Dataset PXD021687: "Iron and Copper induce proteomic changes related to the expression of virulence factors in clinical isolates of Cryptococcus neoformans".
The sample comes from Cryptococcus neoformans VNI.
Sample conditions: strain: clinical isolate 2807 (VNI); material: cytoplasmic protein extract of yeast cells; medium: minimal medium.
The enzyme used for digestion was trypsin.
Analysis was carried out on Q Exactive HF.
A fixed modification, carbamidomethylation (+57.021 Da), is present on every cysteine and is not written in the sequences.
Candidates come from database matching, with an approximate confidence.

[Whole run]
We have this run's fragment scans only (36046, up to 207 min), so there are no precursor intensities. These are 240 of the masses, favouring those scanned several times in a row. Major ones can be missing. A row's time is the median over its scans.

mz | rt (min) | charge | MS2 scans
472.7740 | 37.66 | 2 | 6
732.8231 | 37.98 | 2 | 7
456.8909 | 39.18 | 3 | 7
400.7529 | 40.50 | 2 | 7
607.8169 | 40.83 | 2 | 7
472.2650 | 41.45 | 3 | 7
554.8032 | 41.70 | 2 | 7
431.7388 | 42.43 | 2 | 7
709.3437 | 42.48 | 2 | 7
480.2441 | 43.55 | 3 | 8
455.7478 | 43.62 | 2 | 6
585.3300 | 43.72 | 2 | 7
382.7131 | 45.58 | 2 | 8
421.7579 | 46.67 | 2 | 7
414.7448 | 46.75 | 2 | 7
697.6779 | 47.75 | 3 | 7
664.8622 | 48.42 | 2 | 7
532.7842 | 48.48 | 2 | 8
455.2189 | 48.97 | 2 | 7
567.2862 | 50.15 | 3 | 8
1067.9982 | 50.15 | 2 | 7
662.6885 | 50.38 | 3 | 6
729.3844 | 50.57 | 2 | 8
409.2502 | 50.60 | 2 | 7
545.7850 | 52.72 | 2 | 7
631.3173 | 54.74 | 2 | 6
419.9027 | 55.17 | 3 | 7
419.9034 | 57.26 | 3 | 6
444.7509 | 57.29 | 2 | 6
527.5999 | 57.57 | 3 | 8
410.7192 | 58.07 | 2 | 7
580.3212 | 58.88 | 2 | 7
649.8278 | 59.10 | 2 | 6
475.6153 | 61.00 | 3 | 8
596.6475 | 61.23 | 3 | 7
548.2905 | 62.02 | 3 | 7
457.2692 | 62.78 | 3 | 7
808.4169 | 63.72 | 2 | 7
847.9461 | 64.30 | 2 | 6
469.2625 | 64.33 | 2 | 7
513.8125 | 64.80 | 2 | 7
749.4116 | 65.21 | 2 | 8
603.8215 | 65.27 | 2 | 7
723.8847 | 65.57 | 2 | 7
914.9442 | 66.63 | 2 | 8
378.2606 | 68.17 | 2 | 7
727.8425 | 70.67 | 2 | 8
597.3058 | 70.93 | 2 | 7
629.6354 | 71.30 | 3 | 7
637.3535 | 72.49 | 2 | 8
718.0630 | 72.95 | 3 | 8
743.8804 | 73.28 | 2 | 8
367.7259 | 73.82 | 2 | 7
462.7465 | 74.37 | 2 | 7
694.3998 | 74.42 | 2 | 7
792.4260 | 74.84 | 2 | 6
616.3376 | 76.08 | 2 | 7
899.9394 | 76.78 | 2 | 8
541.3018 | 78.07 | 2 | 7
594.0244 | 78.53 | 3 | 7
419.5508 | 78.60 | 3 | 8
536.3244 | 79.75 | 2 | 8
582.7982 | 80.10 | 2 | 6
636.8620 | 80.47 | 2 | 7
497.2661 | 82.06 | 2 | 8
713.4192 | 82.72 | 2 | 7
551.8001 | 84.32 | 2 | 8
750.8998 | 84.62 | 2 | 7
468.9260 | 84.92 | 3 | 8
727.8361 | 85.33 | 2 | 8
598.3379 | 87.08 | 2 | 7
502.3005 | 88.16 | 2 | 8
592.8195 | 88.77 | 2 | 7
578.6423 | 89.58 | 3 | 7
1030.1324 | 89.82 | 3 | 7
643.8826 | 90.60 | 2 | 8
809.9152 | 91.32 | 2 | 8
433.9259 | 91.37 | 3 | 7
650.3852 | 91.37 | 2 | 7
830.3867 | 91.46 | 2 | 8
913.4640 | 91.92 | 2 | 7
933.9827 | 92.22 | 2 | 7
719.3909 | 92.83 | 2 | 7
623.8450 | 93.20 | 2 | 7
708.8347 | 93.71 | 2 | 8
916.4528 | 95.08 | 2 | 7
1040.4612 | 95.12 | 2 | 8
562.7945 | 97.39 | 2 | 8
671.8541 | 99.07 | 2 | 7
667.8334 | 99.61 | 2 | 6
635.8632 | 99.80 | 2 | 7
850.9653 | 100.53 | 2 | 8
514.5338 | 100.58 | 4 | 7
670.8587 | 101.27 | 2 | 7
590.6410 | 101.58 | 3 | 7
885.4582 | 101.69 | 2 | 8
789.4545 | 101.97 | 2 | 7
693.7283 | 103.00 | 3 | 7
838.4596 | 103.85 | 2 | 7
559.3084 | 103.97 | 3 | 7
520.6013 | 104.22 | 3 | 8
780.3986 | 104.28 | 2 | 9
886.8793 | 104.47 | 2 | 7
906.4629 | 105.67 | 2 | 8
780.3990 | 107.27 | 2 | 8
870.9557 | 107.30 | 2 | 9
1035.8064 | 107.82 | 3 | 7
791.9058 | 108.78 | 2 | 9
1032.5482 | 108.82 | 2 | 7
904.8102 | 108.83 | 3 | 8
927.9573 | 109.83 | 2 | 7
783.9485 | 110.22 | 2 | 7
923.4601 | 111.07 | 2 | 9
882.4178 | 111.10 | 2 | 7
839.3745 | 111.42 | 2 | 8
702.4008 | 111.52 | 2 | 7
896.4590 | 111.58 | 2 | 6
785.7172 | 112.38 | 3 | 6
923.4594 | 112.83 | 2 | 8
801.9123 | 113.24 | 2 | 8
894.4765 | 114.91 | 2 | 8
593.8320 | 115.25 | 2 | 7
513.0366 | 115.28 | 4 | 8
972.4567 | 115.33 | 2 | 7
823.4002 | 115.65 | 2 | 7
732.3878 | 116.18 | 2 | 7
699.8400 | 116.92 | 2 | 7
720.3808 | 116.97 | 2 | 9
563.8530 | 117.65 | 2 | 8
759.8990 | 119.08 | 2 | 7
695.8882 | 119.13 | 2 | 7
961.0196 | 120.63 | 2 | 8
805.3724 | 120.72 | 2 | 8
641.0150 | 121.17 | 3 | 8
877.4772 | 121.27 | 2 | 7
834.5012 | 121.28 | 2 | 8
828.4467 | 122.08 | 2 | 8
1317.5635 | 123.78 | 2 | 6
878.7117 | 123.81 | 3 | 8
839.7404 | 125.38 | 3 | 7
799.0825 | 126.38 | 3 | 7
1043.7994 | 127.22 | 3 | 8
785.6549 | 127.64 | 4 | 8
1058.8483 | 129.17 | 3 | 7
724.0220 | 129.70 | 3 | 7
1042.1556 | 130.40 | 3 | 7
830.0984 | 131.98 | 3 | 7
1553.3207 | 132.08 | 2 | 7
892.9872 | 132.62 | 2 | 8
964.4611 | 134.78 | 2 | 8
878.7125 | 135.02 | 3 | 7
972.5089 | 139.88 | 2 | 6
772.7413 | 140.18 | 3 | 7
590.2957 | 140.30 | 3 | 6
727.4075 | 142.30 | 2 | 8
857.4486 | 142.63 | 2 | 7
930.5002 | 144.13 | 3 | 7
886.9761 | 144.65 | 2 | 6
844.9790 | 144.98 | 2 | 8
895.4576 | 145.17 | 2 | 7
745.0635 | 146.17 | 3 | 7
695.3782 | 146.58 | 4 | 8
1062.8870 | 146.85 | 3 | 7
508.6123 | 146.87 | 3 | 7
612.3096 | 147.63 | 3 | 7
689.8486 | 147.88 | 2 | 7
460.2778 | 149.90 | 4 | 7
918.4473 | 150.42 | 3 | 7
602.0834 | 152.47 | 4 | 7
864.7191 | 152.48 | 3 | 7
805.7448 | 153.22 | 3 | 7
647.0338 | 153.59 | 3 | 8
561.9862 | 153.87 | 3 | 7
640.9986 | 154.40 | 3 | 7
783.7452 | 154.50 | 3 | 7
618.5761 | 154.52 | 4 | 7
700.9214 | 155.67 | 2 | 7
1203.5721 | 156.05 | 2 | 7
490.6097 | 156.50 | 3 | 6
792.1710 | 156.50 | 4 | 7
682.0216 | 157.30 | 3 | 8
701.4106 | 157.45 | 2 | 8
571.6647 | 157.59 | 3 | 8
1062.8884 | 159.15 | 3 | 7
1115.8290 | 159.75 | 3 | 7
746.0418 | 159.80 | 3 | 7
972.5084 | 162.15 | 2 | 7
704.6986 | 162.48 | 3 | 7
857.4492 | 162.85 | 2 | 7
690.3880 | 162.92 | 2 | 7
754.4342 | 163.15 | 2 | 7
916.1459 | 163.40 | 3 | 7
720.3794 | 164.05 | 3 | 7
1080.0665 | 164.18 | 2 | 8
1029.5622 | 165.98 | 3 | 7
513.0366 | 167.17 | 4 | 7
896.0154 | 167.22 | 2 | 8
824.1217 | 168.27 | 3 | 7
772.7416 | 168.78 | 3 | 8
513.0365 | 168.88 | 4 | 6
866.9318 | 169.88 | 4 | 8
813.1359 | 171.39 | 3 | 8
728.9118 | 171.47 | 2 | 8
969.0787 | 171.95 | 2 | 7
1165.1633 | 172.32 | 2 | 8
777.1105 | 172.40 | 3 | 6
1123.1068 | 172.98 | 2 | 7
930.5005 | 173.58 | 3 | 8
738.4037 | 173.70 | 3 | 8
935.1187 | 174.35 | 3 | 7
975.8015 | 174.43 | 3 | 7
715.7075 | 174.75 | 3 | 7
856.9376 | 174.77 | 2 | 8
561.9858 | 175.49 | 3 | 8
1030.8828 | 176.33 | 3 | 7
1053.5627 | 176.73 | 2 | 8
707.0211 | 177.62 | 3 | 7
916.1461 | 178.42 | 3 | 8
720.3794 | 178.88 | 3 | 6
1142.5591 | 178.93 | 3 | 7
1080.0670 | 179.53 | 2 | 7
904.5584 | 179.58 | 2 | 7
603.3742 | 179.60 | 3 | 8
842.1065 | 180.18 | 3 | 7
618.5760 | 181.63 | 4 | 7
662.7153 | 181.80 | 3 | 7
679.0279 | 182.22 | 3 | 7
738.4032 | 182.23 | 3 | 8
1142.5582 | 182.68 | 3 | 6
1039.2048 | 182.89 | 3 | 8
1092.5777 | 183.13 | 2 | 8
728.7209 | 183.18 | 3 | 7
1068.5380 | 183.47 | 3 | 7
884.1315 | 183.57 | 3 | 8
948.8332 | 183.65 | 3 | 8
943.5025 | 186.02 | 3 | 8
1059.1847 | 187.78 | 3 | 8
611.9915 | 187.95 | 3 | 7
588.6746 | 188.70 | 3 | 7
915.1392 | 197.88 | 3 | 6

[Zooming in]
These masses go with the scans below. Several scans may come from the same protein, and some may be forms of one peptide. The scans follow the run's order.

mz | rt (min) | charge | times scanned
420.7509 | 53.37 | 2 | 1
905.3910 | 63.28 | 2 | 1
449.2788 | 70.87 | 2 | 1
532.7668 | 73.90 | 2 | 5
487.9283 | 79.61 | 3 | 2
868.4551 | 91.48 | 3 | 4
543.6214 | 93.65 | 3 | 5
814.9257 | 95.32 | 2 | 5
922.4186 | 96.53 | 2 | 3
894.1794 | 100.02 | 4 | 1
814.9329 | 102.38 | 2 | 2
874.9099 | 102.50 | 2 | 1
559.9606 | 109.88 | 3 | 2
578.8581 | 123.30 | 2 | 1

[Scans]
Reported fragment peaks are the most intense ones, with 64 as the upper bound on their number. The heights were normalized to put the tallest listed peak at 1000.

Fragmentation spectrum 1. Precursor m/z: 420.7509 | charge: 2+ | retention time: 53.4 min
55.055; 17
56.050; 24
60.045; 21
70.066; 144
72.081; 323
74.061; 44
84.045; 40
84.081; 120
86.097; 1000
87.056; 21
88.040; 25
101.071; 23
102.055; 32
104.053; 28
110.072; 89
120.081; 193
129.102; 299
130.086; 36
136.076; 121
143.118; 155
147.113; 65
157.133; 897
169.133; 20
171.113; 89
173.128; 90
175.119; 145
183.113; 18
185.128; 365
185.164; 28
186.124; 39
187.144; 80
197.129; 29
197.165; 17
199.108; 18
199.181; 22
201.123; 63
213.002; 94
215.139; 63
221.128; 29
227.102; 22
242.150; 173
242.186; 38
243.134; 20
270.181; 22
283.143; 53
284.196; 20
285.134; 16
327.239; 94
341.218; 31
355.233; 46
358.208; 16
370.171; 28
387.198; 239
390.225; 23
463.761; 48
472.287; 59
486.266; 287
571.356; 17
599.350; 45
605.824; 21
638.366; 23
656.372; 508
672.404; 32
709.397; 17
Suggested sequence: ALGIVPDR 0.99
Source protein: DNA-directed RNA polymerase subunit beta (CNAG_01235, J9VNC7)
Assigned peaks: 175.12 (y1), 387.20 (y3), 486.27 (y4), 599.35 (y5), 656.37 (y6), 185.13 (b2), 242.15 (b3), 355.23 (b4), 370.17 (y3-NH3), 638.37 (y6-H2O), 157.13 (a2), 327.24 (a4), 143.12 (internal LG-CO), 169.13 (internal VP-CO), 171.11 (internal LG), 197.13 (internal VP), 270.18 (internal GIV), 284.20 (internal LGI), 70.07 (imm. P), 72.08 (imm. V), 86.10 (imm. L/I), 88.04 (imm. D)

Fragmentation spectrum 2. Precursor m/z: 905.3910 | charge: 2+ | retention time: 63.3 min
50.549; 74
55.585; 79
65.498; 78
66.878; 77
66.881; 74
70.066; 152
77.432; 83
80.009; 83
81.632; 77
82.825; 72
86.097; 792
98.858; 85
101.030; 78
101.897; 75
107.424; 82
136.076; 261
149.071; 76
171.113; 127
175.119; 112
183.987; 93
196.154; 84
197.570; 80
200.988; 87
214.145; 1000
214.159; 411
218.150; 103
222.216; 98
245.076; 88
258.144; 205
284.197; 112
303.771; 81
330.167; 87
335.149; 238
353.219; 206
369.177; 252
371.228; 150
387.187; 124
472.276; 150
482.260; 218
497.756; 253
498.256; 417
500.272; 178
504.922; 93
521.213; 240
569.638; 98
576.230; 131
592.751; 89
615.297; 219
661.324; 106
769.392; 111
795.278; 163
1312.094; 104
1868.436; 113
Suggested sequence: LGLSEDGTIENCGECR 0.99
Source protein: Uncharacterized protein (CNAG_02526, J9VLE4)
Assigned peaks: 175.12 (y1), 335.15 (y2), 521.21 (y4), 795.28 (y6), 171.11 (b2), 284.20 (b3), 371.23 (b4), 500.27 (b5), 615.30 (b6), 353.22 (b4-H2O), 482.26 (b5-H2O), 472.28 (a5), 258.14 (internal GLS), 330.17 (internal LSE), 387.19 (internal GLSE), 86.10 (imm. L/I)

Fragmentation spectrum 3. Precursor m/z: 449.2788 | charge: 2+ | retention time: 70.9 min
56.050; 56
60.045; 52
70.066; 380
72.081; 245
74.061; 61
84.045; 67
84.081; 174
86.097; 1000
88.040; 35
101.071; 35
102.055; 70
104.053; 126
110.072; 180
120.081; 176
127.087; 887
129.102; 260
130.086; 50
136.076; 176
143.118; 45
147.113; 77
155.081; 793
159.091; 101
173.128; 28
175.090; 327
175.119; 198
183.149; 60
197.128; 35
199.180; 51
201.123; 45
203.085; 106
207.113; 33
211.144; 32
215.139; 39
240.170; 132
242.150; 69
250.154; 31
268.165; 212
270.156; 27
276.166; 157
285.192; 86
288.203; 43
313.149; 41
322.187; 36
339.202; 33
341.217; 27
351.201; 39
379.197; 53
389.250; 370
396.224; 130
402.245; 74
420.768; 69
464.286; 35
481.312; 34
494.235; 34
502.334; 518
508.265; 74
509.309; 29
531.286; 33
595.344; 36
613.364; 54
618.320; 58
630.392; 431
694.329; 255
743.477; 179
Suggested sequence: GPLQILTR 0.99
Source protein: DNA-directed RNA polymerase subunit beta (CNAG_01235, J9VNC7)
Assigned peaks: 175.12 (y1), 276.17 (y2), 389.25 (y3), 502.33 (y4), 630.39 (y5), 743.48 (y6), 420.77 (y7 2+), 155.08 (b2), 268.17 (b3), 396.22 (b4), 509.31 (b5), 613.36 (y5-NH3), 250.15 (b3-H2O), 379.20 (b4-NH3), 127.09 (a2), 240.17 (a3), 481.31 (a5), 183.15 (internal PL-CO), 197.13 (internal LT-H2O), 211.14 (internal PL), 215.14 (internal LT), 242.15 (internal LQ), 339.20 (internal PLQ), 70.07 (imm. P), 74.06 (imm. T), 84.05 (imm. Q-NH3), 86.10 (imm. L/I), 101.07 (imm. Q)

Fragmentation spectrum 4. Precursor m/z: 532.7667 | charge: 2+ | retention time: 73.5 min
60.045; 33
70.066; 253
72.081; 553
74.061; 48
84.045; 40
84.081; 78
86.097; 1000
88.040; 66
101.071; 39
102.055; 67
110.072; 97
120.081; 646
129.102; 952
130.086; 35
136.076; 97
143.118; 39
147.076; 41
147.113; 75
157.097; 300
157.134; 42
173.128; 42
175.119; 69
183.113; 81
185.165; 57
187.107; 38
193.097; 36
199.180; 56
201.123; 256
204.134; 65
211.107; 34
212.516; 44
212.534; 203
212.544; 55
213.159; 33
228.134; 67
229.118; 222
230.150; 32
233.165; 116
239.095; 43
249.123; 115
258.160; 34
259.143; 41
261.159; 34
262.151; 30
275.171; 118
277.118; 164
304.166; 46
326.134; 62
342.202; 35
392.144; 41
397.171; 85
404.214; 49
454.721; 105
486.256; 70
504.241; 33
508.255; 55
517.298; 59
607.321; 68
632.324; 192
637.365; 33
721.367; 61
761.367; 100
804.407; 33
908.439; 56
Suggested sequence: GVFEDLEAGK 0.99
Source protein: alcohol dehydrogenase (CNAG_07745, J9VTL4)
Assigned peaks: 147.11 (y1), 204.13 (y2), 275.17 (y3), 404.21 (y4), 517.30 (y5), 632.32 (y6), 761.37 (y7), 908.44 (y8), 454.72 (y8 2+), 157.10 (b2), 304.17 (b3), 130.09 (y1-NH3), 187.11 (y2-NH3), 129.10 (a2), 201.12 (internal DL-CO), 229.12 (internal DL), 249.12 (internal FE-CO), 277.12 (internal FE), 392.14 (internal FED), 72.08 (imm. V), 84.05 (imm. E-H2O), 84.08 (imm. K-NH3), 86.10 (imm. L/I), 88.04 (imm. D), 102.06 (imm. E), 120.08 (imm. F)

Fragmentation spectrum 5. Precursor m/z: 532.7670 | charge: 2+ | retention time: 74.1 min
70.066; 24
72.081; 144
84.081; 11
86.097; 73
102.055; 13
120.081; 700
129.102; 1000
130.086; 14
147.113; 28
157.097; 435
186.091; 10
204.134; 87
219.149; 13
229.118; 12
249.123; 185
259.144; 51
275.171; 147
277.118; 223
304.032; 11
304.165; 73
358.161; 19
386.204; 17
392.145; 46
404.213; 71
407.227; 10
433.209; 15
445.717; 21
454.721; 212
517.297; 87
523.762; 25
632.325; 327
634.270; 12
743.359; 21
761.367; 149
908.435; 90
Same precursor as scan 4. Shared peaks include that scan's y2, y3, y4, y5, y6, y7, y8 and y8 2+.
Suggested sequence: GVFEDLEAGK 0.99
Source protein: alcohol dehydrogenase (CNAG_07745, J9VTL4)
Assigned peaks: 147.11 (y1), 204.13 (y2), 275.17 (y3), 404.21 (y4), 517.30 (y5), 632.33 (y6), 761.37 (y7), 908.44 (y8), 454.72 (y8 2+), 157.10 (b2), 304.17 (b3), 433.21 (b4), 130.09 (y1-NH3), 386.20 (y4-H2O), 743.36 (y7-H2O), 445.72 (y8-H2O 2+), 129.10 (a2), 523.76 (prec-H2O 2+), 229.12 (internal DL), 249.12 (internal FE-CO), 277.12 (internal FE), 358.16 (internal EDL), 392.15 (internal FED), 72.08 (imm. V), 84.08 (imm. K-NH3), 86.10 (imm. L/I), 102.06 (imm. E), 120.08 (imm. F)

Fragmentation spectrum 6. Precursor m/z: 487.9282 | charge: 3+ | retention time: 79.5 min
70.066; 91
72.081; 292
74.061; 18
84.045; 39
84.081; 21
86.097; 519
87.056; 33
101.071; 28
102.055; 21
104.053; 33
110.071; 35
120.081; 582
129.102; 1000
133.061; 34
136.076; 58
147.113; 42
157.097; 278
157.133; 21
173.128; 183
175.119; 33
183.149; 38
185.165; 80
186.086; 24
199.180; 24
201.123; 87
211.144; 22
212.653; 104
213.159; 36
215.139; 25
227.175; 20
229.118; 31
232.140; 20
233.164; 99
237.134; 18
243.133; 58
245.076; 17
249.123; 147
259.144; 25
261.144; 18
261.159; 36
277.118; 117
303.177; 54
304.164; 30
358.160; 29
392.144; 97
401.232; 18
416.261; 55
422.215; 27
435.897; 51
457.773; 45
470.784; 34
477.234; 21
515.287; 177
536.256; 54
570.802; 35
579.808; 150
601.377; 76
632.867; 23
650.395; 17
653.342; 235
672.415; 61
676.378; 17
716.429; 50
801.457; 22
Compared with scan 5, the neutral mass is about 397.24 Da heavier. The peaks in common include scan 5's b2 and b3. Shifted by that mass, divided by the ion's charge: scan 5's y2 to 601.38 (y6 here), y3 to 672.42 (y7 here), y4 to 801.46 (y8 here), y8 2+ to 653.34 (y12 2+ here).
Suggested sequence: GVFEDLEAGKIAGR 0.99
Source protein: alcohol dehydrogenase (CNAG_07745, J9VTL4)
Assigned peaks: 175.12 (y1), 232.14 (y2), 303.18 (y3), 416.26 (y4), 601.38 (y6), 672.42 (y7), 801.46 (y8), 401.23 (y8 2+), 457.77 (y9 2+), 515.29 (y10 2+), 579.81 (y11 2+), 653.34 (y12 2+), 435.90 (y12 3+), 157.10 (b2), 304.16 (b3), 570.80 (y11-H2O 2+), 129.10 (a2), 201.12 (internal DL-CO), 215.14 (internal LE-CO), 229.12 (internal DL), 243.13 (internal LE), 245.08 (internal ED), 249.12 (internal FE-CO), 277.12 (internal FE), 358.16 (internal EDL), 392.14 (internal FED), 72.08 (imm. V), 84.05 (imm. E-H2O), 84.08 (imm. K-NH3), 86.10 (imm. L/I), 102.06 (imm. E), 120.08 (imm. F)

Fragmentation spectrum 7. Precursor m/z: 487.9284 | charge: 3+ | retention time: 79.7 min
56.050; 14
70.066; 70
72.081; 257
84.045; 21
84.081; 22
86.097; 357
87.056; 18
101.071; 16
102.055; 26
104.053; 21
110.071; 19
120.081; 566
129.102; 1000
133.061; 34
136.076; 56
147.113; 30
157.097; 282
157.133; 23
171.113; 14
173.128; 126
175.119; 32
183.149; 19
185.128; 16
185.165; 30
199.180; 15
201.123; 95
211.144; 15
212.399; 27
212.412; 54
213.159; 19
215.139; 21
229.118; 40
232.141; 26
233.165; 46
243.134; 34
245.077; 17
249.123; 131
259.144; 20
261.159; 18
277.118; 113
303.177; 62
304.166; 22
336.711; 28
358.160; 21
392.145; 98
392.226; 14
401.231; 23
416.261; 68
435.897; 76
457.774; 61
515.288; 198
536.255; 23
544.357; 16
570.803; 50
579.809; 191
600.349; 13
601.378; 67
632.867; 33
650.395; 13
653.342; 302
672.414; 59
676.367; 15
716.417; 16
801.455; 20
Same precursor as scan 6 and at about the same time. Recurring here: that scan's y7, y8, y8 2+, y9 2+, y10 2+, y11 2+, y12 2+ and y12 3+.
Suggested sequence: GVFEDLEAGKIAGR 0.99
Source protein: alcohol dehydrogenase (CNAG_07745, J9VTL4)
Assigned peaks: 175.12 (y1), 232.14 (y2), 303.18 (y3), 416.26 (y4), 544.36 (y5), 601.38 (y6), 672.41 (y7), 336.71 (y7 2+), 801.46 (y8), 401.23 (y8 2+), 457.77 (y9 2+), 515.29 (y10 2+), 579.81 (y11 2+), 653.34 (y12 2+), 435.90 (y12 3+), 157.10 (b2), 304.17 (b3), 392.23 (y8-H2O 2+), 570.80 (y11-H2O 2+), 129.10 (a2), 157.13 (internal IA-CO), 185.13 (internal IA), 201.12 (internal DL-CO), 215.14 (internal LE-CO), 229.12 (internal DL), 243.13 (internal LE), 245.08 (internal ED), 249.12 (internal FE-CO), 277.12 (internal FE), 358.16 (internal EDL), 392.15 (internal FED), 72.08 (imm. V), 84.05 (imm. E-H2O), 84.08 (imm. K-NH3), 86.10 (imm. L/I), 102.06 (imm. E), 120.08 (imm. F)

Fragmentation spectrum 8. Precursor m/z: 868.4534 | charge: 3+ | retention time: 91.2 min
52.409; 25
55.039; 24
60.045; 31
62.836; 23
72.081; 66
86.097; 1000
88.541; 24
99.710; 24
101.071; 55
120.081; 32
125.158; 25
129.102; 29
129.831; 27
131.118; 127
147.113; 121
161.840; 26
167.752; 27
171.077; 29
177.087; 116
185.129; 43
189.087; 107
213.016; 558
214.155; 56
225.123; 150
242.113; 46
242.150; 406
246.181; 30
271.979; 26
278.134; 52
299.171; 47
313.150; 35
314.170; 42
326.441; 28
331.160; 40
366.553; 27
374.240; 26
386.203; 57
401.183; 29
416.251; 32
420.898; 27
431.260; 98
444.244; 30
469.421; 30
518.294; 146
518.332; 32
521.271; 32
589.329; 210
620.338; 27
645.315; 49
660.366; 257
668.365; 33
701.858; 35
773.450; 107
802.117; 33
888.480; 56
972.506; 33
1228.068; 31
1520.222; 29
Suggested sequence: IQGSYVGNRQDAIEALDIAASGQVK 0.99
Source protein: alcohol dehydrogenase (CNAG_07745, J9VTL4)
Assigned peaks: 147.11 (y1), 246.18 (y2), 374.24 (y3), 431.26 (y4), 518.29 (y5), 589.33 (y6), 660.37 (y7), 773.45 (y8), 888.48 (y9), 242.15 (b2), 299.17 (b3), 386.20 (b4), 645.32 (b12 2+), 701.86 (b13 2+), 129.10 (y1-H2O), 225.12 (b2-NH3), 214.16 (a2), 185.13 (internal AI), 314.17 (internal AIE), 60.05 (imm. S), 72.08 (imm. V), 86.10 (imm. L/I), 101.07 (imm. Q)

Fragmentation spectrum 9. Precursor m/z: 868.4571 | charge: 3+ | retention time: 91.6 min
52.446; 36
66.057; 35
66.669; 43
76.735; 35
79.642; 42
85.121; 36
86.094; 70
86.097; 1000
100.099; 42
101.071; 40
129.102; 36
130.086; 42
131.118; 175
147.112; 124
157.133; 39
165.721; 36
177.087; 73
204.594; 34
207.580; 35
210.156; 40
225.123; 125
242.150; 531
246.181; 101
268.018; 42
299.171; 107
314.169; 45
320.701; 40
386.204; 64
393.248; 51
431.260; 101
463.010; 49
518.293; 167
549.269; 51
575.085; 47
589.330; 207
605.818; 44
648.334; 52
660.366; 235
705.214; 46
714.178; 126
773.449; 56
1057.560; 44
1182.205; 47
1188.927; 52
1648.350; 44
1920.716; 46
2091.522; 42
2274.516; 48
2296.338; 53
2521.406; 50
Same precursor as scan 8 and at about the same time. The peaks in common include that scan's b4, y1, y2, y4, y5, y6, y7 and y8.
Suggested sequence: IQGSYVGNRQDAIEALDIAASGQVK 0.90
Source protein: alcohol dehydrogenase (CNAG_07745, J9VTL4)
Assigned peaks: 147.11 (y1), 246.18 (y2), 431.26 (y4), 518.29 (y5), 589.33 (y6), 660.37 (y7), 773.45 (y8), 242.15 (b2), 299.17 (b3), 386.20 (b4), 549.27 (b5), 648.33 (b6), 129.10 (y1-H2O), 130.09 (y1-NH3), 225.12 (b2-NH3), 314.17 (internal AIE), 86.10 (imm. L/I), 101.07 (imm. Q)

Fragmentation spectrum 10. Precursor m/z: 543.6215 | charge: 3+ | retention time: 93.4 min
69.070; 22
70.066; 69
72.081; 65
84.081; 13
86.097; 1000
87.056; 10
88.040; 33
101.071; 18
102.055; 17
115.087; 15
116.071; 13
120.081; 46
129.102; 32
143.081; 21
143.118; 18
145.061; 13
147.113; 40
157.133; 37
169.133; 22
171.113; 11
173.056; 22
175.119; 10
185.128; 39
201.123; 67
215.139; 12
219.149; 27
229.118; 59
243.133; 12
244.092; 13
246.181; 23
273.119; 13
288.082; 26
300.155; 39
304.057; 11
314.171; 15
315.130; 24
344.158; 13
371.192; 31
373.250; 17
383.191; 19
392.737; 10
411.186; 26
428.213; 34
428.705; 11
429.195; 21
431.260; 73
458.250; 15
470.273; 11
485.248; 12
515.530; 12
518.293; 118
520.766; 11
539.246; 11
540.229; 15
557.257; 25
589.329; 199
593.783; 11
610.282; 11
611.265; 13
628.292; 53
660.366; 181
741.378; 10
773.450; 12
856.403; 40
Compared with scan 8, the neutral mass is about 974.50 Da lighter. Recurring here: scan 8's y1, y2, y4, y5, y6, y7 and y8.
Suggested sequence: QDAIEALDIAASGQVK 0.99
Source protein: alcohol dehydrogenase (CNAG_07745, J9VTL4)
Assigned peaks: 147.11 (y1), 246.18 (y2), 431.26 (y4), 518.29 (y5), 589.33 (y6), 660.37 (y7), 773.45 (y8), 244.09 (b2), 315.13 (b3), 428.21 (b4), 557.26 (b5), 628.29 (b6), 741.38 (b7), 856.40 (b8), 129.10 (y1-H2O), 411.19 (b4-NH3), 539.25 (b5-H2O), 540.23 (b5-NH3), 610.28 (b6-H2O), 611.27 (b6-NH3), 101.07 (a1), 115.09 (internal AA-CO), 143.08 (internal AA), 145.06 (internal SG), 157.13 (internal AI-CO), 185.13 (internal AI), 201.12 (internal LD-CO), 215.14 (internal IE-CO), 229.12 (internal LD), 243.13 (internal IE), 273.12 (internal SGQ), 300.16 (internal DAI), 314.17 (internal AIE), 344.16 (internal ASGQ), 371.19 (internal DIAA), 429.20 (internal DAIE), 72.08 (imm. V), 84.08 (imm. K-NH3), 86.10 (imm. L/I), 88.04 (imm. D), 102.06 (imm. E)

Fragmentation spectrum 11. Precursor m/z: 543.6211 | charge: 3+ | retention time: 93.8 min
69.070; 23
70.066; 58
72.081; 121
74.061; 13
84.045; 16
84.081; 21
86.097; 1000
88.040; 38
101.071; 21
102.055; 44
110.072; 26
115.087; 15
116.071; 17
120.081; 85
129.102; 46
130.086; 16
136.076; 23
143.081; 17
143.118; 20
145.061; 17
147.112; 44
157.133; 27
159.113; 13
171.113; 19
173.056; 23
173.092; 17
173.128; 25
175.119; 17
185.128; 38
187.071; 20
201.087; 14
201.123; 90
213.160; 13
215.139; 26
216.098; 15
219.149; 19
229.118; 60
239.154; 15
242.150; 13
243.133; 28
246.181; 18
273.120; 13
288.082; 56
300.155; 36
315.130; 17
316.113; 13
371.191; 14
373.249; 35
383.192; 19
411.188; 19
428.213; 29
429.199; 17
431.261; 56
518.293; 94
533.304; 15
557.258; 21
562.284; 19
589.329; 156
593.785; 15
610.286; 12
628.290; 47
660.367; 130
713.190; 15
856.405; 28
Same precursor as scan 10 and at about the same time. The peaks in common include scan 10's b6, b8, y1, y2, y4, y5, y6 and y7.
Suggested sequence: QDAIEALDIAASGQVK 0.99
Source protein: alcohol dehydrogenase (CNAG_07745, J9VTL4)
Assigned peaks: 147.11 (y1), 74.06 (y1 2+), 246.18 (y2), 431.26 (y4), 518.29 (y5), 589.33 (y6), 660.37 (y7), 315.13 (b3), 428.21 (b4), 557.26 (b5), 628.29 (b6), 856.41 (b8), 129.10 (y1-H2O), 130.09 (y1-NH3), 411.19 (b4-NH3), 610.29 (b6-H2O), 101.07 (a1), 216.10 (a2), 115.09 (internal AA-CO), 143.08 (internal AA), 145.06 (internal SG), 157.13 (internal AI-CO), 173.09 (internal EA-CO), 185.13 (internal AI), 187.07 (internal DA), 201.09 (internal EA), 201.12 (internal LD-CO), 215.14 (internal IE-CO), 229.12 (internal LD), 243.13 (internal IE), 273.12 (internal SGQ), 300.16 (internal DAI), 371.19 (internal DIAA), 429.20 (internal DAIE), 72.08 (imm. V), 84.05 (imm. E-H2O), 84.08 (imm. K-NH3), 86.10 (imm. L/I), 88.04 (imm. D), 102.06 (imm. E)

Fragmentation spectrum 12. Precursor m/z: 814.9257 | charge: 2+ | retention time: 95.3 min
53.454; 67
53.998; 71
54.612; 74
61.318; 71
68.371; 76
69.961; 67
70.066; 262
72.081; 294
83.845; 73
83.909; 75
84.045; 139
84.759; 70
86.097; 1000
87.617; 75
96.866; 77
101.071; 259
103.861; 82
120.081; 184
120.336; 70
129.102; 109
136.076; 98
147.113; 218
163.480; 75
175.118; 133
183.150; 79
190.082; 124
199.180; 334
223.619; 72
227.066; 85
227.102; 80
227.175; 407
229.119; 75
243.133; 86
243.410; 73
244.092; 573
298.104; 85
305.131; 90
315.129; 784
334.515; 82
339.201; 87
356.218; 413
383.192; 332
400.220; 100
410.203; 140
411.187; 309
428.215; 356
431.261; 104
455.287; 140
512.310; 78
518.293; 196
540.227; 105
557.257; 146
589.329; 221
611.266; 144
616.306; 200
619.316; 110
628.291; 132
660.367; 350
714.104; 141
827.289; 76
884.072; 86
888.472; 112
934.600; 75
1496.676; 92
The same neutral mass as scan 11, at another charge. The peaks in common include that scan's b4, b5, b6, y1, y4, y5, y6 and y7.
Suggested sequence: QDAIEALDIAASGQVK 0.99
Source protein: alcohol dehydrogenase (CNAG_07745, J9VTL4)
Assigned peaks: 147.11 (y1), 431.26 (y4), 518.29 (y5), 589.33 (y6), 660.37 (y7), 888.47 (y9), 244.09 (b2), 315.13 (b3), 428.22 (b4), 557.26 (b5), 628.29 (b6), 129.10 (y1-H2O), 227.07 (b2-NH3), 298.10 (b3-NH3), 410.20 (b4-H2O), 411.19 (b4-NH3), 540.23 (b5-NH3), 611.27 (b6-NH3), 101.07 (a1), 400.22 (a4), 229.12 (internal LD), 243.13 (internal IE), 72.08 (imm. V), 84.05 (imm. E-H2O), 86.10 (imm. L/I)

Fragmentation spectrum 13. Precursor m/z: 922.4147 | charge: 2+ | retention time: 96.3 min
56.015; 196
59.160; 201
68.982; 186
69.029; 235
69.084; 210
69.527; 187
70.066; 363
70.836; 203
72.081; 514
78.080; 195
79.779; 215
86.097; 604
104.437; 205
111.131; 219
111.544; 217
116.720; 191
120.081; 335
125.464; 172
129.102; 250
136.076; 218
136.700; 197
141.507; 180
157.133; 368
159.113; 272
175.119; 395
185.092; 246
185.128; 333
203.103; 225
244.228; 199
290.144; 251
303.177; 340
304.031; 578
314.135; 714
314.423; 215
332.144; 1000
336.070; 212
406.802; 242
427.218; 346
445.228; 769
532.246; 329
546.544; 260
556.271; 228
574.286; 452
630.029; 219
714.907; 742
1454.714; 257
Suggested sequence: TTELFGFEVCQNDQR 0.90
Source protein: Uncharacterized protein (CNAG_02526, J9VLE4)
Assigned peaks: 175.12 (y1), 303.18 (y2), 532.25 (y4), 203.10 (b2), 332.14 (b3), 445.23 (b4), 185.09 (b2-H2O), 314.14 (b3-H2O), 427.22 (b4-H2O), 574.29 (b5-H2O), 72.08 (imm. V), 86.10 (imm. L/I), 120.08 (imm. F)

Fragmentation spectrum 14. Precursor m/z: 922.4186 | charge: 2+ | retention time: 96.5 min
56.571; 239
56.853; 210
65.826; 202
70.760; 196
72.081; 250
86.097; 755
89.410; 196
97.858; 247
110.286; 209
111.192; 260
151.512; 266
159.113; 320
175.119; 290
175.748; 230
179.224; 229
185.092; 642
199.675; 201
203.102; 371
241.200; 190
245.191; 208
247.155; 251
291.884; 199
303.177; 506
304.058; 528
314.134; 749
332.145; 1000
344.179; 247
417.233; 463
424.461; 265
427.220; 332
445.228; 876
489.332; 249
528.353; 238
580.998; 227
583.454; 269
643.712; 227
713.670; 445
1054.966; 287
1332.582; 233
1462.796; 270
The same precursor as scan 13 and at about the same time. Recurring here: scan 13's b2, b3, b4, y1 and y2.
Suggested sequence: TTELFGFEVCQNDQR 0.90
Source protein: Uncharacterized protein (CNAG_02526, J9VLE4)
Assigned peaks: 175.12 (y1), 303.18 (y2), 203.10 (b2), 332.15 (b3), 445.23 (b4), 185.09 (b2-H2O), 314.13 (b3-H2O), 427.22 (b4-H2O), 417.23 (a4), 344.18 (internal TEL), 72.08 (imm. V), 86.10 (imm. L/I)

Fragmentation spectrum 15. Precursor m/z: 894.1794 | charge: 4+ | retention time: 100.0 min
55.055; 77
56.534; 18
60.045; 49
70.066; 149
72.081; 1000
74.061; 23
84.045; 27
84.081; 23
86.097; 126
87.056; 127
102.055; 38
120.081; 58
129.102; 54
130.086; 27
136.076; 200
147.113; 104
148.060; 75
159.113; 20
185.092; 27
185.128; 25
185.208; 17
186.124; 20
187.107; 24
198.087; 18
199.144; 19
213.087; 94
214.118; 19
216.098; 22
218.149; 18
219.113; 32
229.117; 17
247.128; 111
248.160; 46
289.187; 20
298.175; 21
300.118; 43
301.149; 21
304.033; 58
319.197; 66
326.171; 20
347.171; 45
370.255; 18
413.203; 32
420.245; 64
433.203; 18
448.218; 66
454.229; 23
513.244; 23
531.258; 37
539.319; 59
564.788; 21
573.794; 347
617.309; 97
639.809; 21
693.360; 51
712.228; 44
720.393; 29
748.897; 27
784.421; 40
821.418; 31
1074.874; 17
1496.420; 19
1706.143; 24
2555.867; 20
Suggested sequence: KGFDGLGNEPSGFYGHVTYTNVSPDIQCLTATK 0.90
Source protein: Uncharacterized protein (CNAG_02526, J9VLE4)
Assigned peaks: 147.11 (y1), 74.06 (y1 2+), 248.16 (y2), 319.20 (y3), 420.25 (y4), 693.36 (y6), 821.42 (y7), 573.79 (y10 2+), 617.31 (y11 2+), 186.12 (b2), 448.22 (b4), 129.10 (y1-H2O), 130.09 (y1-NH3), 564.79 (y10-H2O 2+), 216.10 (b4-NH3 2+), 301.15 (b6-NH3 2+), 159.11 (internal VS-CO), 185.09 (internal PS), 187.11 (internal VS), 213.09 (internal PD), 214.12 (internal NV), 229.12 (internal DI), 300.12 (internal SPD), 326.17 (internal PDI), 413.20 (internal SPDI), 454.23 (internal PDIQ), 60.05 (imm. S), 70.07 (imm. P), 72.08 (imm. V), 84.05 (imm. E-H2O), 84.08 (imm. K-NH3), 86.10 (imm. L/I), 87.06 (imm. N), 102.06 (imm. E), 120.08 (imm. F), 136.08 (imm. Y)

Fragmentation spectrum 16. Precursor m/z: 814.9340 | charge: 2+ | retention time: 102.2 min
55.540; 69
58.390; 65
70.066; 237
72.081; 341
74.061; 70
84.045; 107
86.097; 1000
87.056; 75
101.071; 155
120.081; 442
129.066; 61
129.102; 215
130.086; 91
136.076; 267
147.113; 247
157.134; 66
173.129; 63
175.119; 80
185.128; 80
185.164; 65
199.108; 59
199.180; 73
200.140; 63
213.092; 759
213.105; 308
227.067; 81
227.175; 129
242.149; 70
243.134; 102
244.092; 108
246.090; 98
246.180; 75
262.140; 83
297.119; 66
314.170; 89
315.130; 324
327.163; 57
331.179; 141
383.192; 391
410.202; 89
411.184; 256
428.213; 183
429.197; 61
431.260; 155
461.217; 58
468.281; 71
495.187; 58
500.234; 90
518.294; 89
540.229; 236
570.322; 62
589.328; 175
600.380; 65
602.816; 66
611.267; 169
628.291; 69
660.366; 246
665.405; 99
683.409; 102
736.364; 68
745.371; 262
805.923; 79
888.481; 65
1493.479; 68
The same neutral mass as scan 10, at another charge, but 9 min later. Recurring here: scan 10's b4, b6, y1, y2, y4, y5, y6 and y7.
Suggested sequence: QDAIEALDIAASGQVK 0.90
Source protein: alcohol dehydrogenase (CNAG_07745, J9VTL4)
Assigned peaks: 147.11 (y1), 246.18 (y2), 431.26 (y4), 518.29 (y5), 589.33 (y6), 660.37 (y7), 888.48 (y9), 244.09 (b2), 315.13 (b3), 428.21 (b4), 628.29 (b6), 129.10 (y1-H2O), 130.09 (y1-NH3), 227.07 (b2-NH3), 297.12 (b3-H2O), 410.20 (b4-H2O), 411.18 (b4-NH3), 540.23 (b5-NH3), 611.27 (b6-NH3), 101.07 (a1), 805.92 (prec-H2O 2+), 157.13 (internal AI-CO), 185.13 (internal AI), 243.13 (internal IE), 314.17 (internal AIE), 429.20 (internal DAIE), 72.08 (imm. V), 84.05 (imm. E-H2O), 86.10 (imm. L/I)

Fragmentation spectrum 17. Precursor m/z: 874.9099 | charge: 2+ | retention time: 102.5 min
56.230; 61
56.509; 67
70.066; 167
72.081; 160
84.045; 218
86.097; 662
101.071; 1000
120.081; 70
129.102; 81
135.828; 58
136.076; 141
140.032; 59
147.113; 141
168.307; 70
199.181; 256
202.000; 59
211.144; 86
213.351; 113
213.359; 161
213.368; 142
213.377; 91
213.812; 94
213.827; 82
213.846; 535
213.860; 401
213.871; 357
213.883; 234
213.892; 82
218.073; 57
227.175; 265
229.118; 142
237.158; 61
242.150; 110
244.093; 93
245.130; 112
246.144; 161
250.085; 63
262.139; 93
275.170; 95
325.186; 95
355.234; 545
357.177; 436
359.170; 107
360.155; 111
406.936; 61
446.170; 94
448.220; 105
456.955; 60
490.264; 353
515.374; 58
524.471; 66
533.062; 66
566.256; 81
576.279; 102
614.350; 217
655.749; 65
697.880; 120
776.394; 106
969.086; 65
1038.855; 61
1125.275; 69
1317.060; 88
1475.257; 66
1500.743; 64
Suggested sequence: IDQMADEGLLSGAWDK 0.90
Source protein: DNA-directed RNA polymerase subunit beta (CNAG_01235, J9VNC7)
Assigned peaks: 147.11 (y1), 262.14 (y2), 448.22 (y3), 576.28 (y5), 776.39 (y7), 229.12 (b2), 357.18 (b3), 129.10 (y1-H2O), 84.05 (imm. E-H2O), 86.10 (imm. L/I), 101.07 (imm. Q)

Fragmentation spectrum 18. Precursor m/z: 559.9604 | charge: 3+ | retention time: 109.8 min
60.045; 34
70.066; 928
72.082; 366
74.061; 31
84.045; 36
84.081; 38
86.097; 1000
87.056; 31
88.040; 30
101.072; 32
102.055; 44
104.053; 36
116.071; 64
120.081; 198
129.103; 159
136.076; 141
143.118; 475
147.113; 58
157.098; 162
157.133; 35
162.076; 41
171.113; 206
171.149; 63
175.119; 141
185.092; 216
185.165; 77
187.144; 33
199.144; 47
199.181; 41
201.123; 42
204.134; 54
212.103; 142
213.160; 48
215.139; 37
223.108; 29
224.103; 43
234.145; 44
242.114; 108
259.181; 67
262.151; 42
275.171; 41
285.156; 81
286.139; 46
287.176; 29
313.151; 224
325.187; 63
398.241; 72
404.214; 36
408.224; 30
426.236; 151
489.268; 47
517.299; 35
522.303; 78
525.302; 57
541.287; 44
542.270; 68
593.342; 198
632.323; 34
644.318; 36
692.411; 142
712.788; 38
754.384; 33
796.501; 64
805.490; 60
Against scan 5, this peptide measures about 613.34 Da heavier. Recurring here: scan 5's y1, y2, y3, y4, y5 and y6.
Suggested sequence: GLDSLKGVFEDLEAGK 0.99
Source protein: alcohol dehydrogenase (CNAG_07745, J9VTL4)
Assigned peaks: 147.11 (y1), 74.06 (y1 2+), 204.13 (y2), 275.17 (y3), 404.21 (y4), 517.30 (y5), 632.32 (y6), 754.38 (y14 2+), 171.11 (b2), 286.14 (b3), 129.10 (y1-H2O), 143.12 (a2), 60.05 (imm. S), 72.08 (imm. V), 84.05 (imm. E-H2O), 84.08 (imm. K-NH3), 86.10 (imm. L/I), 88.04 (imm. D), 102.06 (imm. E), 120.08 (imm. F)

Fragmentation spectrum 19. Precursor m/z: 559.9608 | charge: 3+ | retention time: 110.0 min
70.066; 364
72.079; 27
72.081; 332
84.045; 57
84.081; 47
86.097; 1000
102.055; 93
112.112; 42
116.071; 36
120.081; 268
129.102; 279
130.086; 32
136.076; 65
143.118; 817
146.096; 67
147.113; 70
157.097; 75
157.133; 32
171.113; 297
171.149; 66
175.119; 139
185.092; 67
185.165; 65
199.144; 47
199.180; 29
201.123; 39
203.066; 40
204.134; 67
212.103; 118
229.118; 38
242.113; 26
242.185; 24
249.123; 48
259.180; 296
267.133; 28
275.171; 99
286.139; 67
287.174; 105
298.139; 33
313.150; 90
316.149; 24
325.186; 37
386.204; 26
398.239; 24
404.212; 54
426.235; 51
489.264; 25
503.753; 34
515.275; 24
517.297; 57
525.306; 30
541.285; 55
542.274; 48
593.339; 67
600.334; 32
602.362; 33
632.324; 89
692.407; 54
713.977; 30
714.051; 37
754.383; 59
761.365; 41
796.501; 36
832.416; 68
Same precursor as scan 18 and at about the same time. Recurring here: that scan's b3, y1, y2, y3, y4, y5, y6 and y14 2+.
Suggested sequence: GLDSLKGVFEDLEAGK 0.99
Source protein: alcohol dehydrogenase (CNAG_07745, J9VTL4)
Assigned peaks: 147.11 (y1), 204.13 (y2), 275.17 (y3), 404.21 (y4), 517.30 (y5), 632.32 (y6), 761.37 (y7), 754.38 (y14 2+), 171.11 (b2), 286.14 (b3), 129.10 (y1-H2O), 130.09 (y1-NH3), 386.20 (y4-H2O), 143.12 (a2), 157.10 (internal GV), 201.12 (internal SL), 203.07 (internal DS), 229.12 (internal LD), 242.19 (internal LK), 298.14 (internal LDS-H2O), 316.15 (internal LDS), 72.08 (imm. V), 84.05 (imm. E-H2O), 84.08 (imm. K-NH3), 86.10 (imm. L/I), 102.06 (imm. E), 120.08 (imm. F)

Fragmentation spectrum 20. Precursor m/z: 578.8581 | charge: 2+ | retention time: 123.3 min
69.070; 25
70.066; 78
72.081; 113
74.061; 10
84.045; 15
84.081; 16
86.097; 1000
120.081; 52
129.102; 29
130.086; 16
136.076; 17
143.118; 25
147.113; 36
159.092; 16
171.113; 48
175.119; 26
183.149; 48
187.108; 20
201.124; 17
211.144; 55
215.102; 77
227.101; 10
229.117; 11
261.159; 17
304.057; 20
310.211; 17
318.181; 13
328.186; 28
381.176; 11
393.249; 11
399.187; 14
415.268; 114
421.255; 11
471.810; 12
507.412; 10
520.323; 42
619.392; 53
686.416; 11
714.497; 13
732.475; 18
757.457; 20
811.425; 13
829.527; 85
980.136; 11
Suggested sequence: VDIPLVVVFR 0.99
Source protein: DNA-directed RNA polymerase subunit beta (CNAG_01235, J9VNC7)
Assigned peaks: 175.12 (y1), 421.26 (y3), 520.32 (y4), 619.39 (y5), 732.48 (y6), 829.53 (y7), 415.27 (y7 2+), 471.81 (y8 2+), 215.10 (b2), 328.19 (b3), 187.11 (a2), 183.15 (internal IP-CO), 201.12 (internal DI-CO), 211.14 (internal IP), 229.12 (internal DI), 310.21 (internal PLV), 70.07 (imm. P), 72.08 (imm. V), 86.10 (imm. L/I), 120.08 (imm. F)

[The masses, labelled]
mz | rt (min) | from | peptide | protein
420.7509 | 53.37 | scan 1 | ALGIVPDR | DNA-directed RNA polymerase subunit beta (J9VNC7)
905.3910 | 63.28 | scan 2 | LGLSEDGTIENCGECR | Uncharacterized protein (J9VLE4)
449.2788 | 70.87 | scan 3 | GPLQILTR | DNA-directed RNA polymerase subunit beta (J9VNC7)
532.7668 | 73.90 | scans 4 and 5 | GVFEDLEAGK | alcohol dehydrogenase (J9VTL4)
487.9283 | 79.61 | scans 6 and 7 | GVFEDLEAGKIAGR | alcohol dehydrogenase (J9VTL4)
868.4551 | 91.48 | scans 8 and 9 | IQGSYVGNRQDAIEALDIAASGQVK | alcohol dehydrogenase (J9VTL4)
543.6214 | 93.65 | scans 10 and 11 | QDAIEALDIAASGQVK | alcohol dehydrogenase (J9VTL4)
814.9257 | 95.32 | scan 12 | QDAIEALDIAASGQVK | alcohol dehydrogenase (J9VTL4)
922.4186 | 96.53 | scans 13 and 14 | TTELFGFEVCQNDQR | Uncharacterized protein (J9VLE4)
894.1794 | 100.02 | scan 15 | KGFDGLGNEPSGFYGHVTYTNVSPDIQCLTATK | Uncharacterized protein (J9VLE4)
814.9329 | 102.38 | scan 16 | QDAIEALDIAASGQVK | alcohol dehydrogenase (J9VTL4)
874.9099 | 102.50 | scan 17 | IDQMADEGLLSGAWDK | DNA-directed RNA polymerase subunit beta (J9VNC7)
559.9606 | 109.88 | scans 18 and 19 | GLDSLKGVFEDLEAGK | alcohol dehydrogenase (J9VTL4)
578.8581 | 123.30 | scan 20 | VDIPLVVVFR | DNA-directed RNA polymerase subunit beta (J9VNC7)

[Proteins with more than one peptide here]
- Scans 1, 3, 17 and 20: 4 peptides of DNA-directed RNA polymerase subunit beta (CNAG_01235, J9VNC7). These scans cover residues 306-323, 680-695 and 1135-1142 of its 1246 residues.
- Scans 2, 13, 14 and 15: 3 peptides of Uncharacterized protein (CNAG_02526, J9VLE4). These scans cover residues 69-132 of its 214 residues.
- Scans 4, 5, 6, 7, 8, 9, 10, 11, 12, 16, 18 and 19: 5 peptides of alcohol dehydrogenase (CNAG_07745, J9VTL4). These scans cover residues 364-388 and 395-414 of its 422 residues.